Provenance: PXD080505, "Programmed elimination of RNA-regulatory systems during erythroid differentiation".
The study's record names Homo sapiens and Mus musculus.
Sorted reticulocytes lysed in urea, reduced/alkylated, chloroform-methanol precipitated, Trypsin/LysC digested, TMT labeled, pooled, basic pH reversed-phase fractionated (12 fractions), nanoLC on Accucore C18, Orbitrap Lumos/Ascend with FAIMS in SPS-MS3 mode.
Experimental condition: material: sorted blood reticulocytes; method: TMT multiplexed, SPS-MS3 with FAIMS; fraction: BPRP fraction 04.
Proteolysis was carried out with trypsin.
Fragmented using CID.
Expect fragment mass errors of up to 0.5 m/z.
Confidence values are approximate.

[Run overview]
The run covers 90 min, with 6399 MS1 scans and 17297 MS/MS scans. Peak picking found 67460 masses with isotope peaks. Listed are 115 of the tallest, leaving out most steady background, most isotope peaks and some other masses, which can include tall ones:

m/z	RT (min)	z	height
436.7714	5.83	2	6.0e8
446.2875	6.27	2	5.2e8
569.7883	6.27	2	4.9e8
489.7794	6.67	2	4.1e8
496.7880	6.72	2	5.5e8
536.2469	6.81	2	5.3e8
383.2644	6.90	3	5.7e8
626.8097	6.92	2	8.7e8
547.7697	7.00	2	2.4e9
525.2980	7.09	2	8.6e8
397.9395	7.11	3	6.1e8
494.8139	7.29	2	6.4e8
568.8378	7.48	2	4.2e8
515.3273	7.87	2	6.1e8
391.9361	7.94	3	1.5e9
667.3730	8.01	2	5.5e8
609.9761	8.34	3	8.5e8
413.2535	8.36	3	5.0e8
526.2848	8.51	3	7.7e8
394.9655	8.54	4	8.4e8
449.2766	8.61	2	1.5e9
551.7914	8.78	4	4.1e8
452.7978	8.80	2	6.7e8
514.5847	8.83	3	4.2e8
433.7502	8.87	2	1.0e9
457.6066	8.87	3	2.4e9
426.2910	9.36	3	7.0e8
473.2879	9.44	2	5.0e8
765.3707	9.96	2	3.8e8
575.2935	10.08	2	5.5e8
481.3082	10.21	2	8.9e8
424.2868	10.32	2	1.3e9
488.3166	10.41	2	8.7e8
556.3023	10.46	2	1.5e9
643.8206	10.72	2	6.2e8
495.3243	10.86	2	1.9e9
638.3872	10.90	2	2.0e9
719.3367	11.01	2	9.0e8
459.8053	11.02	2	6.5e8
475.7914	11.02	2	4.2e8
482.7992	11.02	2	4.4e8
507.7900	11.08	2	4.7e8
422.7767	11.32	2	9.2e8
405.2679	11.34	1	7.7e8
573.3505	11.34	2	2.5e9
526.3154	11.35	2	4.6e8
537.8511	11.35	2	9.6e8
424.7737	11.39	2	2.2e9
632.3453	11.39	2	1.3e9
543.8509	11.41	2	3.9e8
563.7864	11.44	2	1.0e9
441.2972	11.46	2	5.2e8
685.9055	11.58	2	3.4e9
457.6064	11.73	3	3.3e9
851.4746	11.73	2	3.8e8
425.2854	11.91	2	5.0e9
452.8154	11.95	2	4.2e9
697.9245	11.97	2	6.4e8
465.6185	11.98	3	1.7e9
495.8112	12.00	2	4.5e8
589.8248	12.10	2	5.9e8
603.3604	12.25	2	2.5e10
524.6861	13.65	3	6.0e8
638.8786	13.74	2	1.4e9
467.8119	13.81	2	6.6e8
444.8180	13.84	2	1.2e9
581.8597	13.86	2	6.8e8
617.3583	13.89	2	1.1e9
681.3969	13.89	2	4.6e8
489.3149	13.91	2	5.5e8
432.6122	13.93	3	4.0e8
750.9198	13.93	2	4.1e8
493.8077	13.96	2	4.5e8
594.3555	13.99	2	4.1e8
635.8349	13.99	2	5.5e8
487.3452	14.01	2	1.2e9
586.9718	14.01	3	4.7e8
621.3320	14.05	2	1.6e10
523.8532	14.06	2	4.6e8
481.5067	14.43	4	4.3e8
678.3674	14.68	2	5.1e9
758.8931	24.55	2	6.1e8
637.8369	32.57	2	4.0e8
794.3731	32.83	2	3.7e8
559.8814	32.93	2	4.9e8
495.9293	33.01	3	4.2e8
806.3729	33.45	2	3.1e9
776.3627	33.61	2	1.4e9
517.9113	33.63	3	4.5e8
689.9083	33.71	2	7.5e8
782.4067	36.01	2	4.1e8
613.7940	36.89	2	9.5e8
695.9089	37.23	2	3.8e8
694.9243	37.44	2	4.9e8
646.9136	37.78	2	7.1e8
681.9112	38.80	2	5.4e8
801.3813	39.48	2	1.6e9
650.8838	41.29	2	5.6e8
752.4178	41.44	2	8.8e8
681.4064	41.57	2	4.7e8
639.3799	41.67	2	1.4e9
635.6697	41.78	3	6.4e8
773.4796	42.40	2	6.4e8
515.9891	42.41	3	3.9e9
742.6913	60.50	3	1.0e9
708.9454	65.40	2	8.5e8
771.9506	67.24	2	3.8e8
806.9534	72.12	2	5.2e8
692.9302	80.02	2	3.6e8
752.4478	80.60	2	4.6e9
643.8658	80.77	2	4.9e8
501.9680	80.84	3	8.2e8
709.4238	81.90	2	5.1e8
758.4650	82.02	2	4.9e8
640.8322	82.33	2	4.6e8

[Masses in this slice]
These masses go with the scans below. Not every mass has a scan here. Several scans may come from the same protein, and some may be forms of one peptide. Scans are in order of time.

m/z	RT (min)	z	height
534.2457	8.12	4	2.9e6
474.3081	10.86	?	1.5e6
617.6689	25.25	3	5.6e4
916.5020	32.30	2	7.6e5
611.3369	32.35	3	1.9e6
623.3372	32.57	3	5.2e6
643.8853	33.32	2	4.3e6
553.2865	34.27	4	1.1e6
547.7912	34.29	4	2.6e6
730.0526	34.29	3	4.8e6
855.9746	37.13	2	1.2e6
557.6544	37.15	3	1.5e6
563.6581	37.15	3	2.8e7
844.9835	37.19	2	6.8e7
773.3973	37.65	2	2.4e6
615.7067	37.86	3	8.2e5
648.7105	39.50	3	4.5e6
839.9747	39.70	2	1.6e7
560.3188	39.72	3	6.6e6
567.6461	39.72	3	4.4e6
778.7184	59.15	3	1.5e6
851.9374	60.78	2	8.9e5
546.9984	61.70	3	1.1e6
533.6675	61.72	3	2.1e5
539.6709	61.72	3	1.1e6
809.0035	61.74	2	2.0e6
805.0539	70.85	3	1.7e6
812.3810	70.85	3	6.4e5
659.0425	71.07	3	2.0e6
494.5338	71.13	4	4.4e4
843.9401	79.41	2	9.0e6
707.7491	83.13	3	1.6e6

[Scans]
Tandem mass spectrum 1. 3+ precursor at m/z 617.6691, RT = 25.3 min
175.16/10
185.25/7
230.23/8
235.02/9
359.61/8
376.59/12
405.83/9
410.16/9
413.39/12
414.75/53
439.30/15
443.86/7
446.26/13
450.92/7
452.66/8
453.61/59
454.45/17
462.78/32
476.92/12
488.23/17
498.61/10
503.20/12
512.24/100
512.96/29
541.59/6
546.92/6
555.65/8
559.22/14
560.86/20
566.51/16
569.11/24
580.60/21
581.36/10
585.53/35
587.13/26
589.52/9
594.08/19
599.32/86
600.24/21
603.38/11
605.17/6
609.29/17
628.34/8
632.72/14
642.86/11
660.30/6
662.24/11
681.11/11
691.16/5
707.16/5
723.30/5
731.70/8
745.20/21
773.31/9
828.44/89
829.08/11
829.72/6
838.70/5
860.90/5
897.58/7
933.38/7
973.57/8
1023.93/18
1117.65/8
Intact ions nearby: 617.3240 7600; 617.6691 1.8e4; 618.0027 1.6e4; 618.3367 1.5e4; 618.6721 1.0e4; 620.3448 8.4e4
Ion assignments: y1 +R = 175.16, y5 = 587.13, y8 +PGS = 828.44, y8++ = 414.75, y12++ = 585.53, b7++ = 413.39, b8++ +V = 462.78, b9++ +V = 512.24, b10++ +P = 560.86, b11++ +G = 589.52, b12++ +S = 632.72, y8-H2O++ = 405.83, b8-H2O++ = 453.61, b9-H2O++ = 503.20, b13++ or b5 = 681.11
Call: [TMT6plex]-HLGGSGSVVPGSPSLDR (0.99)
Source protein: Tensin-1 (Tns1, E9Q0S6)

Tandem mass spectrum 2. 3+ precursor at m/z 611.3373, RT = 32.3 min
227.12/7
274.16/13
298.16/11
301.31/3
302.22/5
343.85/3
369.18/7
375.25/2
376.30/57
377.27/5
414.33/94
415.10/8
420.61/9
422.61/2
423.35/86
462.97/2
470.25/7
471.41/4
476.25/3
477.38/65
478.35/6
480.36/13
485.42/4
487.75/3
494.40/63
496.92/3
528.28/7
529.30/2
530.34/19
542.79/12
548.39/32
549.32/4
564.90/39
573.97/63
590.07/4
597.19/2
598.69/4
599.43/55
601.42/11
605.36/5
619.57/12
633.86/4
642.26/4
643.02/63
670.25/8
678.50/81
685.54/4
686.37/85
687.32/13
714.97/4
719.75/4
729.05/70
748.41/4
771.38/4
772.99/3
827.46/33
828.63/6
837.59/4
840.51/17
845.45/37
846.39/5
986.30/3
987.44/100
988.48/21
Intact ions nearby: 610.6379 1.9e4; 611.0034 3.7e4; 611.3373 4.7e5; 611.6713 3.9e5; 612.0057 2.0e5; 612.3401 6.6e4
Ion assignments: y1 +K[TMT6plex] = 376.30, y2 +T = 477.38, y3 +A = 548.39, y4 +A = 619.57, y5 +E = 748.41, y6 +P = 845.45, y6++ = 423.35, y7++ +F = 496.92, y9++ +PG = 573.97, b2 +[TMT6plex]-PS = 414.33, b3 +N = 528.28, b5 +SA = 686.37, b7 +PG = 840.51, b7++ = 420.61, b8 +F = 987.44, b8++ = 494.40, b9++ +P = 542.79, b11++ +EA = 643.02, b12++ +A = 678.50, b13++ +T = 729.05, y3-H2O = 530.34, y4-H2O = 601.42, b11-H2O++ = 633.86, y1 13C = 377.27, y2 13C = 478.35, b3 13C = 529.30, y3 13C = 549.32, b5 13C = 687.32, y6 13C = 846.39, b8 13C = 988.48
Call: [TMT6plex]-PSNSAPGFPEAATK[TMT6plex] (0.99)
Source protein: 2'-5'-oligoadenylate synthase 3 (Oas3, Q8VI93)

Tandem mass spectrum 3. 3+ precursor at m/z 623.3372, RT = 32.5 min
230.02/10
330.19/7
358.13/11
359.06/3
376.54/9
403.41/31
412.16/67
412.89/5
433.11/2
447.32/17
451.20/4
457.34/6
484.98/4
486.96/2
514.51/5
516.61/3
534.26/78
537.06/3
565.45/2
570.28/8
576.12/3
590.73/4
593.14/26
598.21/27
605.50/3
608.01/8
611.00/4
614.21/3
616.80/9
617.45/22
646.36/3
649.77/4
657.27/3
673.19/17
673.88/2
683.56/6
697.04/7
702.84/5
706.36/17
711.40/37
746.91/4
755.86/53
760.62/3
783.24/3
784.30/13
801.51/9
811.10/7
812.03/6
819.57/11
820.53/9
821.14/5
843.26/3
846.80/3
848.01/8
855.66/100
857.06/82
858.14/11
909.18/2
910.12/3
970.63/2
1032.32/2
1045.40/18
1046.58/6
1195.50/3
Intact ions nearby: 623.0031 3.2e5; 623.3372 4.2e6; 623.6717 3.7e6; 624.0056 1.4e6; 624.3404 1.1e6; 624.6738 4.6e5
Ion assignments: y1 +K[TMT6plex] = 376.54, y2 +A = 447.32, y4 +PE = 673.19, y5 +Q = 801.51, y8++ +C[Carbamidomethyl]SD[Cation:Na] = 593.14, y9++ +I = 649.77, y10++ +L = 706.36, y11++ +V = 755.86, b1 +[TMT6plex]-Q = 358.13, b2 +V = 457.34, b3 +L = 570.28, b4 +I = 683.56, b7++ +C[Carbamidomethyl]SD[Cation:Na] = 534.26, b8 +Q = 1195.50, b8++ = 598.21, b10++ +PE = 711.40, y5-NH3 = 784.30, a1 = 330.19, parent-H2O+++ = 617.45, b1 13C = 359.06
Call: [TMT6plex]-QVLIC[Carbamidomethyl]SDQPEAK[TMT6plex] with a sodium ion in place of a proton (+21.982 Da) (unlocalised) (0.90)
Source protein: Metalloreductase STEAP3 (Steap3, Q8CI59)

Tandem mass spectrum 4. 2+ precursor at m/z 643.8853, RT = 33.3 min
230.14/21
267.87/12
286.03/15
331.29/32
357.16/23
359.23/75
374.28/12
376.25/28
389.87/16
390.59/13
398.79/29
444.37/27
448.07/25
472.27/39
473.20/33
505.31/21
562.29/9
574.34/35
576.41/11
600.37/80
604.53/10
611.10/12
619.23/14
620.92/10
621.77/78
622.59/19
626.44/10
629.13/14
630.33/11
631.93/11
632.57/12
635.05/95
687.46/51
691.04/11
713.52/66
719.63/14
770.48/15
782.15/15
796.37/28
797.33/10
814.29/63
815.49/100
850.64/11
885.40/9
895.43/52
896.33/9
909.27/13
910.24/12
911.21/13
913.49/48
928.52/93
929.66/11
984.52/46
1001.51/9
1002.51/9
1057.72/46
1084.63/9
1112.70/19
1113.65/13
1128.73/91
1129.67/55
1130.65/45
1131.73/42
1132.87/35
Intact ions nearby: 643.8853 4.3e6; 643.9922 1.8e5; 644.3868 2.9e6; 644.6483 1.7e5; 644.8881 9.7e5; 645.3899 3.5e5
Ion assignments: y3 +AQR = 374.28, y5 +TV = 574.34, y6 +L = 687.46, y7 +Q = 815.49, y8 +L = 928.52, b1 +[TMT6plex]-E = 359.23, b2 +L = 472.27, b3 +Q = 600.37, b4 +L = 713.52, b6 +TV = 913.49, b7 +A = 984.52, b8 +Q = 1112.70, y3-NH3 = 357.16, a1 = 331.29, a2 = 444.37, a8 = 1084.63, parent-H2O++ = 635.05, y8 13C = 929.66, b8 13C = 1113.65
Call: [TMT6plex]-ELQLTVAQR (0.99)
Source protein: Centrosome-associated protein CEP250 (Cep250, Q60952)

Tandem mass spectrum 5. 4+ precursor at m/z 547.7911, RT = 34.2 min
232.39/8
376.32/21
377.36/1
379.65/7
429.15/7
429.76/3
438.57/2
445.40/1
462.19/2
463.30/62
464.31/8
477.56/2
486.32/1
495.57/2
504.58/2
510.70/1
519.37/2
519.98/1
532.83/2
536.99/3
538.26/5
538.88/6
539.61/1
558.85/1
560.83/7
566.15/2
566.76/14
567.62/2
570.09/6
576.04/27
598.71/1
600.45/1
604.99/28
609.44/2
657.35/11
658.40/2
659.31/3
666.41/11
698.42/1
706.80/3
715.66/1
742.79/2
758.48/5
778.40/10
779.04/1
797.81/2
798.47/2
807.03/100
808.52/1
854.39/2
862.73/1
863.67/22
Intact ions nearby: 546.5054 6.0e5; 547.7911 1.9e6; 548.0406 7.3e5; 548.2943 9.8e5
Ion assignments: y1 +K[TMT6plex] = 376.32, y2 +S = 463.30, y2++ = 232.39, y9++ = 609.44, y10++ +N = 666.41, b4 = 659.31, b5 +V = 758.48, b8++ +VNT = 536.99, b11++ +C[Carbamidomethyl]HD = 742.79, b12++ +A = 778.40, b13++ +G = 807.03, b14++ +I = 863.67, y10-H2O++ = 657.35, y1 13C = 377.36, y2 13C = 464.31
Call: [TMT6plex]-NVTDVVNTC[Carbamidomethyl]HDAGISK[TMT6plex] (0.99)
Source protein: RNA-splicing ligase RtcB homolog (Rtcb, Q99LF4)

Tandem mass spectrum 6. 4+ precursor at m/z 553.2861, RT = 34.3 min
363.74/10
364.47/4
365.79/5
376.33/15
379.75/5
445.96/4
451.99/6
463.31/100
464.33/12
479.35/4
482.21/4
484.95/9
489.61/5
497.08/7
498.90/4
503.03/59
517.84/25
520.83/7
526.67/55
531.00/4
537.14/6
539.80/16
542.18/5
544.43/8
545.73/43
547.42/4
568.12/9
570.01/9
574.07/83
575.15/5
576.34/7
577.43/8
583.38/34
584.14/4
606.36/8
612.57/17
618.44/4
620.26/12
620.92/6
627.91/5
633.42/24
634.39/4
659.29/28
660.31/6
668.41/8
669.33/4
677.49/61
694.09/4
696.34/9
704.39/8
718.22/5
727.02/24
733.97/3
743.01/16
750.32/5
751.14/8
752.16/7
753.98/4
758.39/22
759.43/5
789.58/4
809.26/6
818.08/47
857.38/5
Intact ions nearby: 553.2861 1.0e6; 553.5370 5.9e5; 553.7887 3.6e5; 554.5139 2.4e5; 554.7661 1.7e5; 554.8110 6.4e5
Against scan 5, this peptide measures about 21.98 Da heavier. The peaks in common include scan 5's b4, b5, y1 and y2. Moved by the same mass, divided by the ion's charge: scan 5's b13++ to 818.08, y9++ to 620.26, y10++ to 677.49.
Ion assignments: y1 +K[TMT6plex] = 376.33, y2 +S = 463.31, y3 +I = 576.34, y4 +G = 633.42, y5 +A = 704.39, y8++ +C[Carbamidomethyl]HD[Cation:Na] = 570.01, y9++ +T = 620.26, y10++ +N = 677.49, y11++ +V = 727.02, y11+++ = 484.95, b3 +[TMT6plex]-NVT = 544.43, b4 +D = 659.29, b5 +V = 758.39, b13++ = 818.08, y10-H2O++ = 668.41, y2 13C = 464.33, y4 13C = 634.39, b4 13C = 660.31, b5 13C = 759.43
Call: [TMT6plex]-NVTDVVNTC[Carbamidomethyl]HDAGISK[TMT6plex], carrying a sodium ion in place of a proton (+21.982 Da) at an undetermined site (0.90)
Source protein: RNA-splicing ligase RtcB homolog (Rtcb, Q99LF4)

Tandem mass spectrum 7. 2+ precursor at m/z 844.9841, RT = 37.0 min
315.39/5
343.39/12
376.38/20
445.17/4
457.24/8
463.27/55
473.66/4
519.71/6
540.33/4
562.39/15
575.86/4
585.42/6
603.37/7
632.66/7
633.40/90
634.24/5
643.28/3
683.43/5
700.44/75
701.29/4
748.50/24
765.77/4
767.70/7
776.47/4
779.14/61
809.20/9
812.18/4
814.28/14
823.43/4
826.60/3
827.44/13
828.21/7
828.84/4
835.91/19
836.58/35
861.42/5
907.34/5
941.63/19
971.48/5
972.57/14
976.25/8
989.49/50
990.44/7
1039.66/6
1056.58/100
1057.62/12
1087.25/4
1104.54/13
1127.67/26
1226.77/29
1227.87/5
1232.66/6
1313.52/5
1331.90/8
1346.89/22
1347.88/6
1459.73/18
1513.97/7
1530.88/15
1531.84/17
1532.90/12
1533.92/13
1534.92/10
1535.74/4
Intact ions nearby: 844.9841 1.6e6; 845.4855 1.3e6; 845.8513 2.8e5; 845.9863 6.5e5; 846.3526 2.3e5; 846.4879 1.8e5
Ion assignments: y1 +K[TMT6plex] = 376.38, y2 +S = 463.27, y3 +V = 562.39, y4 +A = 633.40, y5 +D = 748.50, y6 +L = 861.42, y7 +Q = 989.49, y8 +D = 1104.54, y9 +Q = 1232.66, y10 +N = 1346.89, b1 +[TMT6plex]-L = 343.39, b2 +N = 457.24, b3 +Q = 585.42, b4 +D = 700.44, b6 +QL = 941.63, b7 +D = 1056.58, b8 +A = 1127.67, b9 +V = 1226.77, y7-H2O = 971.48, y7-NH3 = 972.57, b4-NH3 = 683.43, b7-NH3 = 1039.66, a1 = 315.39, parent-H2O++ = 835.91, y4 13C = 634.24, b4 13C = 701.29, y7 13C = 990.44, b7 13C = 1057.62, b9 13C = 1227.87, y10 13C = 1347.88
Call: [TMT6plex]-LNQDQLDAVSK[TMT6plex] (0.99)
Source protein: Caprin-1 (Caprin1, Q60865)

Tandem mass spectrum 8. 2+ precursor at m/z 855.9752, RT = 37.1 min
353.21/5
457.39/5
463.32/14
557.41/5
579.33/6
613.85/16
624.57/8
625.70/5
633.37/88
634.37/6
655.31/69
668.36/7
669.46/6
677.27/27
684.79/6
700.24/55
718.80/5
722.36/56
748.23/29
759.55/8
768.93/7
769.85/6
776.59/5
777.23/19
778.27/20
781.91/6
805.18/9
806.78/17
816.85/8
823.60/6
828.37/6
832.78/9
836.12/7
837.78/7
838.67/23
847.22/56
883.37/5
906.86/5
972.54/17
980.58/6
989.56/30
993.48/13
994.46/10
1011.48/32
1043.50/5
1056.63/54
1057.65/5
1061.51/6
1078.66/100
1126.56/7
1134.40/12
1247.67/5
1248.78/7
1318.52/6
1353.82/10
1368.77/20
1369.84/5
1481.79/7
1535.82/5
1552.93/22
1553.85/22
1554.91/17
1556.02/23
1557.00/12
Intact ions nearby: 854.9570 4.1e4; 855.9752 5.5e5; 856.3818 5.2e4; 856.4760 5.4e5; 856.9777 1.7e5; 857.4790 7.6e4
Ion assignments: no assignments
Call: unknown

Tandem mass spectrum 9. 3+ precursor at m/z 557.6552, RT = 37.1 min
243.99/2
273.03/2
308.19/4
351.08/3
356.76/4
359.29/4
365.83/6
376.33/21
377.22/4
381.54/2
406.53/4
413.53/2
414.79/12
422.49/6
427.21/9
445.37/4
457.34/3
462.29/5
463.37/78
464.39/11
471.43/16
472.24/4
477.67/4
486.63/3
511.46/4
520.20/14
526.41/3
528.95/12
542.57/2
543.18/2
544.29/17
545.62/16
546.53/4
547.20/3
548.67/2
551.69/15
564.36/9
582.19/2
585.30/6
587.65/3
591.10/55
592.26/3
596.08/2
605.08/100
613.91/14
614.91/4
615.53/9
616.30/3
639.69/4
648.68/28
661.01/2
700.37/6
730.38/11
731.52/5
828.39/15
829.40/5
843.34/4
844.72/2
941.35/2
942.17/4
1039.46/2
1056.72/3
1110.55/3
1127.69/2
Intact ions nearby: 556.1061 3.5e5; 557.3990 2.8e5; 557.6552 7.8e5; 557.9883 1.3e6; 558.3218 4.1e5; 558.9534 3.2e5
Relative to scan 7, the neutral mass is about 18.01 Da lighter. Recurring here: scan 7's b2, b3, b4, b8 and y1. Shifted by that mass: that scan's y2 to 445.37, y3 to 544.29, y4 to 615.53, y5 to 730.38.
Ion assignments: y1 +K[TMT6plex] = 376.33, y2 +S[Dehydrated] = 445.37, y3 +V = 544.29, y4 +A = 615.53, y4++ = 308.19, y5 +D = 730.38, y5++ = 365.83, b2 +[TMT6plex]-LN = 457.34, b3 +Q = 585.30, b4 +D = 700.37, b5 +Q = 828.39, b5++ = 414.79, b6++ +L = 471.43, b7++ +D = 528.95, b8 +A = 1127.69, b8++ = 564.36, b9++ +V = 613.91, b10++ +S[Dehydrated] = 648.68, y2-H2O = 427.21, y3-H2O = 526.41, b7-NH3 = 1039.46, b8-NH3 = 1110.55, b9-H2O++ = 605.08, b7-H2O++ or b7-NH3++ = 520.20, parent-H2O+++ = 551.69, y1 13C = 377.22, y5 13C = 731.52, b5 13C = 829.40
Call: [TMT6plex]-LNQDQLDAVS[Dehydrated]K[TMT6plex] (0.70) / other (0.30)
Source protein: Caprin-1 (Caprin1, Q60865), if the peptide is right

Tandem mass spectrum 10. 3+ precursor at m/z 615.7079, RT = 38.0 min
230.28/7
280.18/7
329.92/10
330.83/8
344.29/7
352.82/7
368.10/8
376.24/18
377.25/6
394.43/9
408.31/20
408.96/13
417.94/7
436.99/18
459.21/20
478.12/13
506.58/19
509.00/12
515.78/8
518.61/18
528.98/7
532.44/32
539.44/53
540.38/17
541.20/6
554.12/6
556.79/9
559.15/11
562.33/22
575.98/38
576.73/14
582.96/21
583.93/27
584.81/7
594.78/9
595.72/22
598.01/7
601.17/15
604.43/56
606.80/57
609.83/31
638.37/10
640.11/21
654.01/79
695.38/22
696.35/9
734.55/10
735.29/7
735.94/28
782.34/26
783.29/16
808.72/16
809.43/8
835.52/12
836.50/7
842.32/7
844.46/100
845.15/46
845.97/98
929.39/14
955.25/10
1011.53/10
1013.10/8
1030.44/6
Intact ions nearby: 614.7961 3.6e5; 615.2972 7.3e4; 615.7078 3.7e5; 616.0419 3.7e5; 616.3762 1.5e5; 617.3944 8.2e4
Ion assignments: y1 +K[TMT6plex] = 376.24, y2 +Y = 539.44, y3 +V = 638.37, y4 +G = 695.38, y5 +S = 782.34, y6 +F = 929.39, y7 +T = 1030.44, y7++ = 515.78, b3++ +[TMT6plex]-K[TMT6plex]VE = 408.31, b5++ +TF = 532.44, b6++ +S = 575.98, b7++ +G = 604.43, b8++ +V = 654.01, b9++ +Y = 735.29, parent-H2O+++ = 609.83, y1 13C = 377.25, y2 13C = 540.38, y4 13C = 696.35, y5 13C = 783.29
Call: [TMT6plex]-K[TMT6plex]VETFSGVYK[TMT6plex] (0.99)
Source protein: Small ribosomal subunit protein eS7 (Rps7, P62082)

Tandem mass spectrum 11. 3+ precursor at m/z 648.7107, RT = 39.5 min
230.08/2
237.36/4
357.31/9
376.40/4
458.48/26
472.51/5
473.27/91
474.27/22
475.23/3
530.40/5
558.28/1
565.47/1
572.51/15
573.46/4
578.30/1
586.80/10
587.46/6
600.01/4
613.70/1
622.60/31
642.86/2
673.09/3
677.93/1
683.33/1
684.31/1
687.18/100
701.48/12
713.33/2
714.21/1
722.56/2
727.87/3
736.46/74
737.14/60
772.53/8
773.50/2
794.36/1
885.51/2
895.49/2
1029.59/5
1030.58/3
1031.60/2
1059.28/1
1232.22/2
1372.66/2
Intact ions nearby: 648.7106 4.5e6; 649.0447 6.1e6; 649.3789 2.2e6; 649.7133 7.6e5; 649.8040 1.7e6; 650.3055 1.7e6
Ion assignments: y1 +K[TMT6plex] = 376.40, y2 +P = 473.27, y2++ = 237.36, y3 +V = 572.51, y4 +E = 701.48, y5 +A = 772.53, y6 +L = 885.51, y8 +GS = 1029.59, b4++ = 357.31, b6++ +SD = 458.48, b8++ +GS = 530.40, b9++ +L = 586.80, b10++ +A = 622.60, b11 +E = 1372.66, b11++ = 687.18, b12++ +V = 736.46, y2 13C = 474.27, y3 13C = 573.46, y5 13C = 773.50, y8 13C = 1030.58
Call: [TMT6plex]-RLVDSDGSLAEVPK[TMT6plex] (0.99)
Source protein: Metalloreductase STEAP3 (Steap3, Q8CI59)

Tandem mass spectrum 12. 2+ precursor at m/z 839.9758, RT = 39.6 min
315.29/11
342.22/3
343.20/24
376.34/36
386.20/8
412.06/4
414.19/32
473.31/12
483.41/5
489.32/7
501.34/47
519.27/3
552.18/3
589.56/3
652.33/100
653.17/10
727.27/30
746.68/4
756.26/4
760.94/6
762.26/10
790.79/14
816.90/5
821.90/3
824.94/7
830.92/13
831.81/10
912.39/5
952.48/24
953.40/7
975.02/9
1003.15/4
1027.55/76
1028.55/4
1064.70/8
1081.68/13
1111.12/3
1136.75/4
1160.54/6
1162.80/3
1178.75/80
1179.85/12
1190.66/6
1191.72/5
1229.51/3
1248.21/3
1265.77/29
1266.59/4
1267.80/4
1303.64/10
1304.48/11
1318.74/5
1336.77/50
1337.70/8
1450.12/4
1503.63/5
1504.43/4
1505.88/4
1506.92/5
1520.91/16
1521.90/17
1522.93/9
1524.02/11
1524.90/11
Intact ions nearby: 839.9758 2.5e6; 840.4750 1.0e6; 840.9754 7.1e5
Ion assignments: y1 +K[TMT6plex] = 376.34, y2 +L = 489.32, y3 +Y = 652.33, y6 +GQD = 952.48, y7 +E = 1081.68, y8 +P = 1178.75, y9 +S = 1265.77, y10 +A = 1336.77, b1 +[TMT6plex]-I = 343.20, b2 +A = 414.19, b3 +S = 501.34, b5 +PE = 727.27, b7 +GQ = 912.39, b8 +D = 1027.55, b9 +Y = 1190.66, b10 +L = 1303.64, y7-NH3 = 1064.70, y8-H2O = 1160.54, y10-H2O = 1318.74, b3-H2O = 483.41, a1 = 315.29, a2 = 386.20, a3 = 473.31, parent-H2O++ = 830.92, y3 13C = 653.17, y6 13C = 953.40, b8 13C = 1028.55, y8 13C = 1179.85, b9 13C = 1191.72, y9 13C = 1266.59, y10 13C = 1337.70
Call: [TMT6plex]-IASPEGQDYLK[TMT6plex] (0.99)
Source protein: RNA-splicing ligase RtcB homolog (Rtcb, Q99LF4)

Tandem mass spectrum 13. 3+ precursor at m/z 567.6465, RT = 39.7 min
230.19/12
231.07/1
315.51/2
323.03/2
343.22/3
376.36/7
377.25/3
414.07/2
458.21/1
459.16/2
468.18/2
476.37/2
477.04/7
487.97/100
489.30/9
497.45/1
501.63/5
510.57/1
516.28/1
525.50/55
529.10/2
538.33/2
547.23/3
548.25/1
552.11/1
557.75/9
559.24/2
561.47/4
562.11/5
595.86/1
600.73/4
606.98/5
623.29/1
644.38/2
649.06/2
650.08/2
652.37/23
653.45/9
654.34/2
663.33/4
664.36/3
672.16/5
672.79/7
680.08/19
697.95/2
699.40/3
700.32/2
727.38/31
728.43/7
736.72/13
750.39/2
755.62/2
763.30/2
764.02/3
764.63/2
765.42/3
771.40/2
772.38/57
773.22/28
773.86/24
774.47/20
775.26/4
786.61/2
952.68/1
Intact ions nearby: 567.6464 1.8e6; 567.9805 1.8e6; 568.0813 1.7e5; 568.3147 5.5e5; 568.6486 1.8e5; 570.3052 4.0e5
Relative to scan 12, this peptide measures about 21.98 Da heavier. Shared peaks include that scan's b1, b5, y1, y2 and y3.
Ion assignments: y1 +K[TMT6plex] = 376.36, y2 +L = 489.30, y3 +Y = 652.37, y6++ +GQD[Cation:Na] = 487.97, y8++ +PE = 600.73, y9++ +S = 644.38, y10++ +A = 680.08, b1 +[TMT6plex]-I = 343.22, b5 = 727.38, b8++ +GQD[Cation:Na] = 525.50, b9++ +Y = 606.98, b10++ +L = 663.33, y4-NH3 = 772.38, y3 13C = 653.45, b5 13C = 728.43, y4-NH3 13C = 773.22
Call: [TMT6plex]-IASPEGQDYLK[TMT6plex] plus a sodium ion in place of a proton (+21.982 Da), site not determined (0.90)
Source protein: RNA-splicing ligase RtcB homolog (Rtcb, Q99LF4)

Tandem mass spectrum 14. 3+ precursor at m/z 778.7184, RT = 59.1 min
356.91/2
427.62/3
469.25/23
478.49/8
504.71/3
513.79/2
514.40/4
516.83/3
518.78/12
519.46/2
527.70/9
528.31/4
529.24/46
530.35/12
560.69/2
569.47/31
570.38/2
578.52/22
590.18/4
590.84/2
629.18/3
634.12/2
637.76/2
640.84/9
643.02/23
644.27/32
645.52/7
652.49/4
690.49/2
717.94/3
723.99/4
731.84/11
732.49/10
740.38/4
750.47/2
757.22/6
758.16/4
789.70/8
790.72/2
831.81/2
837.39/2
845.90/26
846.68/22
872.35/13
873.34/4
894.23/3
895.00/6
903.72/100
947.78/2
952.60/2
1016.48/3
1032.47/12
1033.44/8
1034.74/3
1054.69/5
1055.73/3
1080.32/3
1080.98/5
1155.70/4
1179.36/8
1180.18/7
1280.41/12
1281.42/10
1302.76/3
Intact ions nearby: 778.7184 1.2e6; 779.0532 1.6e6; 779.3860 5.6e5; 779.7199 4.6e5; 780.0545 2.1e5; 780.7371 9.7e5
Ion assignments: y4 = 529.24, y5 +D = 644.27, y6 +L = 757.22, y7 +D = 872.35, y8 +C[Carbamidomethyl] = 1032.47, y8++ = 516.83, y9 +F = 1179.36, y9++ = 590.18, y10 +T = 1280.41, y10++ = 640.84, y11++ +V = 690.49, b6++ = 478.49, b7 +V = 1054.69, b7++ = 527.70, b8 +T = 1155.70, b8++ = 578.52, b9 +F = 1302.76, b13++ = 903.72, b6-H2O++ = 469.25, b7-H2O++ = 518.78, b8-H2O++ = 569.47, b9-H2O++ = 643.02, b10++ or y12-H2O++ = 731.84, y6 13C = 758.16, y7 13C = 873.34, y8 13C = 1033.44, b7 13C = 1055.73, y10 13C = 1281.42
Call: [TMT6plex]-HYPLNTVTFC[Carbamidomethyl]DLDPQER (0.99)
Source protein: Tensin-1 (Tns1, E9Q0S6)

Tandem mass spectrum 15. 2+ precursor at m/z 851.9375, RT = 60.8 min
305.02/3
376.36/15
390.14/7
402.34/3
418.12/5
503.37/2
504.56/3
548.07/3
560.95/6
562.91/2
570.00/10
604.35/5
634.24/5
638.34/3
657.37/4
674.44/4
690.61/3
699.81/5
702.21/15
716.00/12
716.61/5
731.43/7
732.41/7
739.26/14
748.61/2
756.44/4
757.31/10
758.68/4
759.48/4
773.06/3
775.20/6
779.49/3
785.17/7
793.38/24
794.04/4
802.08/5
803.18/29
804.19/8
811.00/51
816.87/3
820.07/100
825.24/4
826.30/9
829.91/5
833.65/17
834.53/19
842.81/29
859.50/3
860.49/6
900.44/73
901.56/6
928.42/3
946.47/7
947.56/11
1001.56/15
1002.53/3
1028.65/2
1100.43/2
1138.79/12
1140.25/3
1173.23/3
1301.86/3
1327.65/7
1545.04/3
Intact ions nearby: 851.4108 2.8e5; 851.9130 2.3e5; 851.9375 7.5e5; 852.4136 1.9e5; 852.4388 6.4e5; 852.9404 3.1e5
Ion assignments: y1 +K[TMT6plex] = 376.36, y3 +LD = 604.35, y7 = 900.44, y8 +T = 1001.56, y9 +H = 1138.79, y9++ = 570.00, y12++ +DLF = 757.31, b2 +[Acetyl]-M[Oxidation]D = 305.02, b3 +L = 418.12, b5 +FH = 702.21, b6 +T = 803.18, b12 = 1327.65, y4-H2O = 657.37, b6-H2O = 785.17, a3 = 390.14, parent-H2O++ = 842.81, b6 13C = 804.19, y7 13C = 901.56, y8 13C = 1002.53
Call: [Acetyl]-M[Oxidation]DLFHTPAGALDK[TMT6plex] (0.99)
Source protein: 2'-5'-oligoadenylate synthase 3 (Oas3, Q8VI93)

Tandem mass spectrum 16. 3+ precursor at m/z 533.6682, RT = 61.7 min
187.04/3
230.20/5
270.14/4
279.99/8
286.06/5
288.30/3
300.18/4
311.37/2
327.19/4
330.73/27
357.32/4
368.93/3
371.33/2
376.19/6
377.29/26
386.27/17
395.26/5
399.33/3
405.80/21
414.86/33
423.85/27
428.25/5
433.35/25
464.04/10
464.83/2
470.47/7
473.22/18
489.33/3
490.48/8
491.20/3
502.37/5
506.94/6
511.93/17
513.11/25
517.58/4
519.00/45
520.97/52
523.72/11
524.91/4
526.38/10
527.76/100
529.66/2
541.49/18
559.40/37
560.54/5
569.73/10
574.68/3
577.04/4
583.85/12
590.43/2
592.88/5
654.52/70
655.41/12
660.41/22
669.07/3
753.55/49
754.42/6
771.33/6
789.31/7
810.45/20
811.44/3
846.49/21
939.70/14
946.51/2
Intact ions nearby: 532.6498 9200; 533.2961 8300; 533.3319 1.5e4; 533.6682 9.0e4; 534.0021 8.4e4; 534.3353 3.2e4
Ion assignments: y2 +GK[TMT6plex] = 433.35, y3 +S[Dehydrated] = 502.37, y4 +G = 559.40, y5 +T = 660.41, y5++ = 330.73, y6++ +E = 395.26, y7 +G = 846.49, y7++ = 423.85, y8++ +V = 473.22, b2 +[TMT6plex]-VV = 428.25, b3 +L = 541.49, b4 +I = 654.52, b5 +V = 753.55, b5++ = 377.29, b6++ +G = 405.80, b7 +E = 939.70, b7++ = 470.47, b8++ +T = 520.97, b10++ +GS[Dehydrated] = 583.85, y6-H2O++ = 386.27, y7-H2O++ = 414.86, b8-H2O++ = 511.93, parent-H2O+++ = 527.76, y4 13C = 560.54, b4 13C = 655.41, b5 13C = 754.42
Call: [TMT6plex]-VVLIVGETGS[Dehydrated]GK[TMT6plex] (0.85) / other (0.15)
Source protein: 3'-5' RNA helicase YTHDC2 (Ythdc2, B2RR83)

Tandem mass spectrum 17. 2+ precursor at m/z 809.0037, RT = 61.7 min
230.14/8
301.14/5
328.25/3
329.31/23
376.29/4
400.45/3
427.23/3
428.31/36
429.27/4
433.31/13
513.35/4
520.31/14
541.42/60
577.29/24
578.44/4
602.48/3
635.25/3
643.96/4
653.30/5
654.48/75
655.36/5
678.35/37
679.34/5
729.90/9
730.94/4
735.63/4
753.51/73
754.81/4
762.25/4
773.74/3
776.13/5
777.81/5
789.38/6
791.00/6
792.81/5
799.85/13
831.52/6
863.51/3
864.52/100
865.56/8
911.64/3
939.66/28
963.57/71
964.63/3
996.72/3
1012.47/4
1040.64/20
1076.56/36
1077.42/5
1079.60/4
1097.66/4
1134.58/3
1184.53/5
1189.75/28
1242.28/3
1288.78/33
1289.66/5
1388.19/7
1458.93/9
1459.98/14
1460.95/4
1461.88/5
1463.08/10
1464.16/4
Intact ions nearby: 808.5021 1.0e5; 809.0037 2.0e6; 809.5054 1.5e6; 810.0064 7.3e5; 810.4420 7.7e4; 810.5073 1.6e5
Against scan 16, this peptide measures about 18.01 Da heavier. Recurring here: that scan's b2, b3, b4, b5, b7 and y2. Shifted by that mass: scan 16's y3 to 520.31, y4 to 577.29, y5 to 678.35, y7 to 864.52.
Ion assignments: y1 +K[TMT6plex] = 376.29, y2 +G = 433.31, y3 +S = 520.31, y4 +G = 577.29, y5 +T = 678.35, y7 +GE = 864.52, y8 +V = 963.57, y9 +I = 1076.56, y10 +L = 1189.75, y11 +V = 1288.78, b1 +[TMT6plex]-V = 329.31, b2 +V = 428.31, b3 +L = 541.42, b4 +I = 654.48, b5 +V = 753.51, b7 +GE = 939.66, b8 +T = 1040.64, b9 +G = 1097.66, y6-H2O = 789.38, b5-H2O = 735.63, b9-H2O = 1079.60, a2 = 400.45, a3 = 513.35, a7 = 911.64, parent-H2O++ = 799.85, b2 13C = 429.27, y4 13C = 578.44, b4 13C = 655.36, y5 13C = 679.34, y7 13C = 865.56, y8 13C = 964.63, y9 13C = 1077.42, y11 13C = 1289.66
Call: [TMT6plex]-VVLIVGETGSGK[TMT6plex] (0.99)
Source protein: 3'-5' RNA helicase YTHDC2 (Ythdc2, B2RR83)

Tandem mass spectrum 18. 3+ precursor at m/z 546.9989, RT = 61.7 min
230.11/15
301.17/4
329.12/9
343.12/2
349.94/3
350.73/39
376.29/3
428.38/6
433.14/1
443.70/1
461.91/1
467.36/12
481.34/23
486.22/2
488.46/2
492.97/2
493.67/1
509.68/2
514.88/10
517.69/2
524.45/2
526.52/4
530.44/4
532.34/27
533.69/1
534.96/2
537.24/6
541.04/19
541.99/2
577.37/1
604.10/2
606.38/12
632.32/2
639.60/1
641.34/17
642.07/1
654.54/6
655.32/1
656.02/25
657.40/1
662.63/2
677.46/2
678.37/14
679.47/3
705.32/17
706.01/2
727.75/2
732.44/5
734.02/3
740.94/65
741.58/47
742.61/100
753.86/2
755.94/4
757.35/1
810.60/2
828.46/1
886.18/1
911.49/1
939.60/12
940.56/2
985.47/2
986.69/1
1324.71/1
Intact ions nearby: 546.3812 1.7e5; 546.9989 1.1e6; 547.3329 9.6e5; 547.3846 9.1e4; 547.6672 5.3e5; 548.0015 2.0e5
Ion assignments: y1 +K[TMT6plex] = 376.29, y5 = 678.37, y8 +VGE[Cation:Na] = 985.47, y10++ +LI = 606.38, y11++ +V = 656.02, b1 +[TMT6plex]-V = 329.12, b2 +V = 428.38, b4 +LI = 654.54, b7++ +VGE[Cation:Na] = 481.34, b11++ = 632.32, a1 = 301.17, y5 13C = 679.47
Call: [TMT6plex]-VVLIVGETGSGK[TMT6plex] plus a sodium ion in place of a proton (+21.982 Da), site not determined (0.40) / other (0.60)
Source protein: 3'-5' RNA helicase YTHDC2 (Ythdc2, B2RR83), if the peptide is right

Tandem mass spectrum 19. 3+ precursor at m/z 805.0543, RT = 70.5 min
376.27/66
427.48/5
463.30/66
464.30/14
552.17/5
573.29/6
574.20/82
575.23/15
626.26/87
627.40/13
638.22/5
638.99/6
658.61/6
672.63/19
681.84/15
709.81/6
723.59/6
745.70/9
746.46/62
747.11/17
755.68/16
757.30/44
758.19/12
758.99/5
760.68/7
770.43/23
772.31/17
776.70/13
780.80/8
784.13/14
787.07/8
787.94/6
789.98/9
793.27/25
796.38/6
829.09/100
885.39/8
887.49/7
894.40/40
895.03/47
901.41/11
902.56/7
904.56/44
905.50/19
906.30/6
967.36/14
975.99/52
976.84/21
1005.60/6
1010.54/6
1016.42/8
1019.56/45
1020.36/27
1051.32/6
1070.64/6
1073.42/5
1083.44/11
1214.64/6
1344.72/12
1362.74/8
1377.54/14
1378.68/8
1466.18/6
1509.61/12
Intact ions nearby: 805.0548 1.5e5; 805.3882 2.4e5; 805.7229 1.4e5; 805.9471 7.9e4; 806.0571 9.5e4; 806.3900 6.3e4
Ion assignments: y1 +K[TMT6plex] = 376.27, y2 +S = 463.30, y3 +Y = 626.26, y5 +FM = 904.56, b3 +[TMT6plex]-NTE = 574.20, b5 +PV = 770.43, b6 +M = 901.41, b7 +D = 1016.42, b8++ +S = 552.17, b10++ +DG = 638.22, b11 +S = 1362.74, b11++ = 681.84, b12 +F = 1509.61, b12++ = 755.68, b13++ +F = 829.09, b14++ +M = 894.40, b15++ +Y = 975.99, b16++ +S = 1019.56, y5-NH3 = 887.49, b12-H2O++ = 746.46, b14-H2O++ = 885.39, b16-H2O++ = 1010.54, y4 or y11++ = 757.30, y2 13C = 464.30, b3 13C = 575.23, y3 13C = 627.40, b6 13C = 902.56, y5 13C = 905.50
Call: [TMT6plex]-NTEPVMDSDGSFFMYSK[TMT6plex] (0.99)

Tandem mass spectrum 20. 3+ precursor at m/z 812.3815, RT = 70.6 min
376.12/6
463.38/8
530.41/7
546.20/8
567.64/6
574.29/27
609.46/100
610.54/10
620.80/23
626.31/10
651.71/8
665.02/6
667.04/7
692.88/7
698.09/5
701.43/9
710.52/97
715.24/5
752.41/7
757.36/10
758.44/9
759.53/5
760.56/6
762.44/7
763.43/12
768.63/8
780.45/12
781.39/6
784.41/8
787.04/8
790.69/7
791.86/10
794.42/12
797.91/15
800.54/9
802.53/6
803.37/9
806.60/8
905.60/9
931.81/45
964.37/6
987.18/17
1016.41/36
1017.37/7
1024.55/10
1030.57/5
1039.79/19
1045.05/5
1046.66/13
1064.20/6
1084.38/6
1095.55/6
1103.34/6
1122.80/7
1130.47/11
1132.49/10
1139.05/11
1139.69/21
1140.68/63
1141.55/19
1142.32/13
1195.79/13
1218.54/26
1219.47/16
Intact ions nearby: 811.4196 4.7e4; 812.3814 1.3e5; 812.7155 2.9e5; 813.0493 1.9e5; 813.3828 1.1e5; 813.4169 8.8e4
Against scan 19, the neutral mass is about 21.98 Da heavier. Recurring here: scan 19's b3, b7, y1, y2 and y3. Shifted by that mass, divided by the ion's charge: scan 19's b11++ to 692.88, b14++ to 905.60, b16++ to 1030.57.
Ion assignments: y1 +K[TMT6plex] = 376.12, y2 +S = 463.38, y3 +Y = 626.31, y4 +M = 757.36, y9++ = 667.04, y10++ +S = 710.52, y14++ = 931.81, y16++ +TE = 1046.66, b3 +[TMT6plex]-NTE = 574.29, b7 = 1016.41, b8 +S = 1103.34, b9++ +D[Cation:Na] = 620.80, b11++ +GS = 692.88, b14++ +FFM = 905.60, b16++ +YS = 1030.57, y10-H2O++ = 701.43, b5-H2O = 752.41, a3 = 546.20, b15++ or y15-H2O++ = 987.18, parent-H2O+++ = 806.60, b7 13C = 1017.37
Call: [TMT6plex]-NTEPVMDSDGSFFMYSK[TMT6plex] plus a sodium ion in place of a proton (+21.982 Da), site not determined (0.90)

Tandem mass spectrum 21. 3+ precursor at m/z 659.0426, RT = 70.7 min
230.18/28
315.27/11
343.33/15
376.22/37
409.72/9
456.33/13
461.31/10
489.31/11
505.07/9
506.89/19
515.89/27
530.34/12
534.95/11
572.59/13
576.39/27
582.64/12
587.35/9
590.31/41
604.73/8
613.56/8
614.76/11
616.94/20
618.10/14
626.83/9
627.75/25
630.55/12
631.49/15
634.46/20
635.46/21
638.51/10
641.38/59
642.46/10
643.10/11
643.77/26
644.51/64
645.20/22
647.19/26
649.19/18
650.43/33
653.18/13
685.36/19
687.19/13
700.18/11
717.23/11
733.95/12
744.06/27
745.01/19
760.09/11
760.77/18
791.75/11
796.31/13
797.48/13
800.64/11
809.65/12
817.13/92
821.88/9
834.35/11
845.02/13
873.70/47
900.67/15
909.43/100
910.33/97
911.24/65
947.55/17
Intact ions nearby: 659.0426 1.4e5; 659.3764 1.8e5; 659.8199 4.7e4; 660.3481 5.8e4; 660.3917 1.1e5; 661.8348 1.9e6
Ion assignments: y1 +K[TMT6plex] = 376.22, y2 +I = 489.31, y3 +S = 576.39, y5 +GY = 796.31, y6 +E[Cation:Na] = 947.55, y9++ +PTS = 616.94, y13++ = 817.13, b1 +[TMT6plex]-L = 343.33, b2 +L = 456.33, b9++ = 590.31, b12++ +GYS = 744.06, b13++ +I = 800.64, a1 = 315.27, parent-H2O+++ = 653.18
Call: [TMT6plex]-LLSVTPTSEGYSIK[TMT6plex] plus a sodium ion in place of a proton (+21.982 Da), site not determined (0.90)
Source protein: Adipose-secreted signaling protein (Adissp, Q9D1K7)

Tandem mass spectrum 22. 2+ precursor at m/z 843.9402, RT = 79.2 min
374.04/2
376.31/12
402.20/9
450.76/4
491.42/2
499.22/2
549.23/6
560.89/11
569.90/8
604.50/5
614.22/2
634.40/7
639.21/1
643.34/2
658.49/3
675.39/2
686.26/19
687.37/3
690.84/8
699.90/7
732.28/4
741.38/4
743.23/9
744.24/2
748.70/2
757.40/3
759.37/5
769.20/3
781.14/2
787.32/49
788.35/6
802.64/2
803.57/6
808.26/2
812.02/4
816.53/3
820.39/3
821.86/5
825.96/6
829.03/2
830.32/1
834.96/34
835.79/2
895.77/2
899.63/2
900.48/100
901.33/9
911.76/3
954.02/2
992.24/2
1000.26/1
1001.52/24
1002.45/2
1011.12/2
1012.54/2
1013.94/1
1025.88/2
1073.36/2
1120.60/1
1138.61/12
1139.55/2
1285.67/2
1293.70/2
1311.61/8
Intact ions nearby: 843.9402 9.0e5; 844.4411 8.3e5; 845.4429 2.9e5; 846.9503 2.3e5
Compared with scan 15, this peptide measures about 15.99 Da lighter. Shared peaks include that scan's y1, y3, y7, y8, y9, y9++ and y12++. Shifted by that mass: scan 15's b3 to 402.20, b5 to 686.26, b6 to 787.32, b12 to 1311.61.
Ion assignments: y1 +K[TMT6plex] = 376.31, y2 +D = 491.42, y3 +L = 604.50, y4 +A = 675.39, y6 +AG = 803.57, y7 +P = 900.48, y7++ = 450.76, y8 +T = 1001.52, y9 +H = 1138.61, y9++ = 569.90, y10++ +F = 643.34, y11++ +L = 699.90, y12++ +D = 757.40, b3 +[Acetyl]-MDL = 402.20, b4 +F = 549.23, b5 +H = 686.26, b6 +T = 787.32, b9 +PAG = 1012.54, b12 +ALD = 1311.61, y9-H2O++ = 560.89, b12-H2O = 1293.70, a6 = 759.37, parent-H2O++ = 834.96, b5 13C = 687.37, b6 13C = 788.35, y7 13C = 901.33, y8 13C = 1002.45, y9 13C = 1139.55
Call: [Acetyl]-MDLFHTPAGALDK[TMT6plex] (0.99)
Source protein: 2'-5'-oligoadenylate synthase 3 (Oas3, Q8VI93)

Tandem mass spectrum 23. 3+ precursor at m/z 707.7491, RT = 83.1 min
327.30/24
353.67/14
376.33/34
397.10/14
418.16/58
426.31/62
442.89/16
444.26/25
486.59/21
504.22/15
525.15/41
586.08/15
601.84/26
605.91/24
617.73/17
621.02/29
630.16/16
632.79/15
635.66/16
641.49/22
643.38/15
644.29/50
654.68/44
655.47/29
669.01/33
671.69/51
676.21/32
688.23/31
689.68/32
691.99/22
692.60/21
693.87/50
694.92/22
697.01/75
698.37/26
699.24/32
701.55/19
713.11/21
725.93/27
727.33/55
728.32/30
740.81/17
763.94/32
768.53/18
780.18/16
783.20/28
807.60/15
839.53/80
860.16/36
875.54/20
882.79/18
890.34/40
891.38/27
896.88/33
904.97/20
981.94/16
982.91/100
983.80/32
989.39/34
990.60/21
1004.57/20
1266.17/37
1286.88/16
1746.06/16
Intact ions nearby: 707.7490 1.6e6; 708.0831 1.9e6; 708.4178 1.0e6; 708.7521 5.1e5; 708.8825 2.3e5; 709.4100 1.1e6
Ion assignments: no assignments
Call: no confident match

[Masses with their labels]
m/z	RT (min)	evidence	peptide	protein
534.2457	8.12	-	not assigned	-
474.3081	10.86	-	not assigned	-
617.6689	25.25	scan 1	[TMT6plex]-HLGGSGSVVPGSPSLDR	Tns1
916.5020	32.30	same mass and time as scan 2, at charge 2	[TMT6plex]-PSNSAPGFPEAATK[TMT6plex]	Oas3
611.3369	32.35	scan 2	[TMT6plex]-PSNSAPGFPEAATK[TMT6plex]	Oas3
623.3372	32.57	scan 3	[TMT6plex]-QVLIC[Carbamidomethyl]SDQPEAK[TMT6plex] and a sodium ion in place of a proton (+21.982 Da), position not fixed by the fragments	Steap3
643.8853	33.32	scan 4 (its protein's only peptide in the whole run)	[TMT6plex]-ELQLTVAQR	Cep250 (rests on one peptide)
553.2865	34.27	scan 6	[TMT6plex]-NVTDVVNTC[Carbamidomethyl]HDAGISK[TMT6plex] and a sodium ion in place of a proton (+21.982 Da), position not fixed by the fragments	Rtcb
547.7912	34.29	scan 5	[TMT6plex]-NVTDVVNTC[Carbamidomethyl]HDAGISK[TMT6plex]	Rtcb
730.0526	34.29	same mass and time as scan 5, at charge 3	[TMT6plex]-NVTDVVNTC[Carbamidomethyl]HDAGISK[TMT6plex]	Rtcb
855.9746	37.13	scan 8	not assigned	-
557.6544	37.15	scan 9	[TMT6plex]-LNQDQLDAVS[Dehydrated]K[TMT6plex] (uncertain)	Caprin1, if the peptide is right
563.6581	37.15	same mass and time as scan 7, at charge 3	[TMT6plex]-LNQDQLDAVSK[TMT6plex]	Caprin1
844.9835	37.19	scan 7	[TMT6plex]-LNQDQLDAVSK[TMT6plex]	Caprin1
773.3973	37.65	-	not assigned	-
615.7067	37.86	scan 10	[TMT6plex]-K[TMT6plex]VETFSGVYK[TMT6plex]	Rps7
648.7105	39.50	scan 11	[TMT6plex]-RLVDSDGSLAEVPK[TMT6plex]	Steap3
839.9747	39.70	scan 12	[TMT6plex]-IASPEGQDYLK[TMT6plex]	Rtcb
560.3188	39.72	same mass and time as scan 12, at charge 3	[TMT6plex]-IASPEGQDYLK[TMT6plex]	Rtcb
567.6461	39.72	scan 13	[TMT6plex]-IASPEGQDYLK[TMT6plex] + a sodium ion in place of a proton (+21.982 Da) (site open)	Rtcb
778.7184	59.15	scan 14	[TMT6plex]-HYPLNTVTFC[Carbamidomethyl]DLDPQER	Tns1
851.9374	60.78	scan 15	[Acetyl]-M[Oxidation]DLFHTPAGALDK[TMT6plex]	Oas3
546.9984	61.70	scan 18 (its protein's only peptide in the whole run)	[TMT6plex]-VVLIVGETGSGK[TMT6plex] with a sodium ion in place of a proton (+21.982 Da) (unlocalised) (only a guess)	Ythdc2, if the peptide is right (rests on one peptide)
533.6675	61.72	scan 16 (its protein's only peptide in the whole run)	[TMT6plex]-VVLIVGETGS[Dehydrated]GK[TMT6plex]	Ythdc2 (rests on one peptide)
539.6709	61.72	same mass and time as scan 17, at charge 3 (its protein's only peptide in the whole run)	[TMT6plex]-VVLIVGETGSGK[TMT6plex]	Ythdc2 (rests on one peptide)
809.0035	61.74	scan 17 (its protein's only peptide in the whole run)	[TMT6plex]-VVLIVGETGSGK[TMT6plex]	Ythdc2 (rests on one peptide)
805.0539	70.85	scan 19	[TMT6plex]-NTEPVMDSDGSFFMYSK[TMT6plex]	-
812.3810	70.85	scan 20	[TMT6plex]-NTEPVMDSDGSFFMYSK[TMT6plex] with a sodium ion in place of a proton (+21.982 Da); the site is not settled	-
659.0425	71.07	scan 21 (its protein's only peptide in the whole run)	[TMT6plex]-LLSVTPTSEGYSIK[TMT6plex] + a sodium ion in place of a proton (+21.982 Da) (site open)	Adissp (rests on one peptide)
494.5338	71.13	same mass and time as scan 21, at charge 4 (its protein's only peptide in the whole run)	[TMT6plex]-LLSVTPTSEGYSIK[TMT6plex] + a sodium ion in place of a proton (+21.982 Da) (site open)	Adissp (rests on one peptide)
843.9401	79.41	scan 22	[Acetyl]-MDLFHTPAGALDK[TMT6plex]	Oas3
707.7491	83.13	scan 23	not assigned	-

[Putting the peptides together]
- Scans 1 and 14: 2 peptides of Tensin-1 (Tns1, E9Q0S6). These scans cover residues 1457-1473 and 1813-1829 of its 1888 residues.
- Scans 2, 15 and 22: 2 peptides of 2'-5'-oligoadenylate synthase 3 (Oas3, Q8VI93). These scans cover residues 1-13 and 381-394 of its 1138 residues.
- Scans 3 and 11: 2 peptides of Metalloreductase STEAP3 (Steap3, Q8CI59). These scans cover residues 13-26 and 164-175 of its 488 residues.
- Scans 5, 6, 12 and 13: 2 peptides of RNA-splicing ligase RtcB homolog (Rtcb, Q99LF4). These scans cover residues 298-308 and 477-492 of its 505 residues.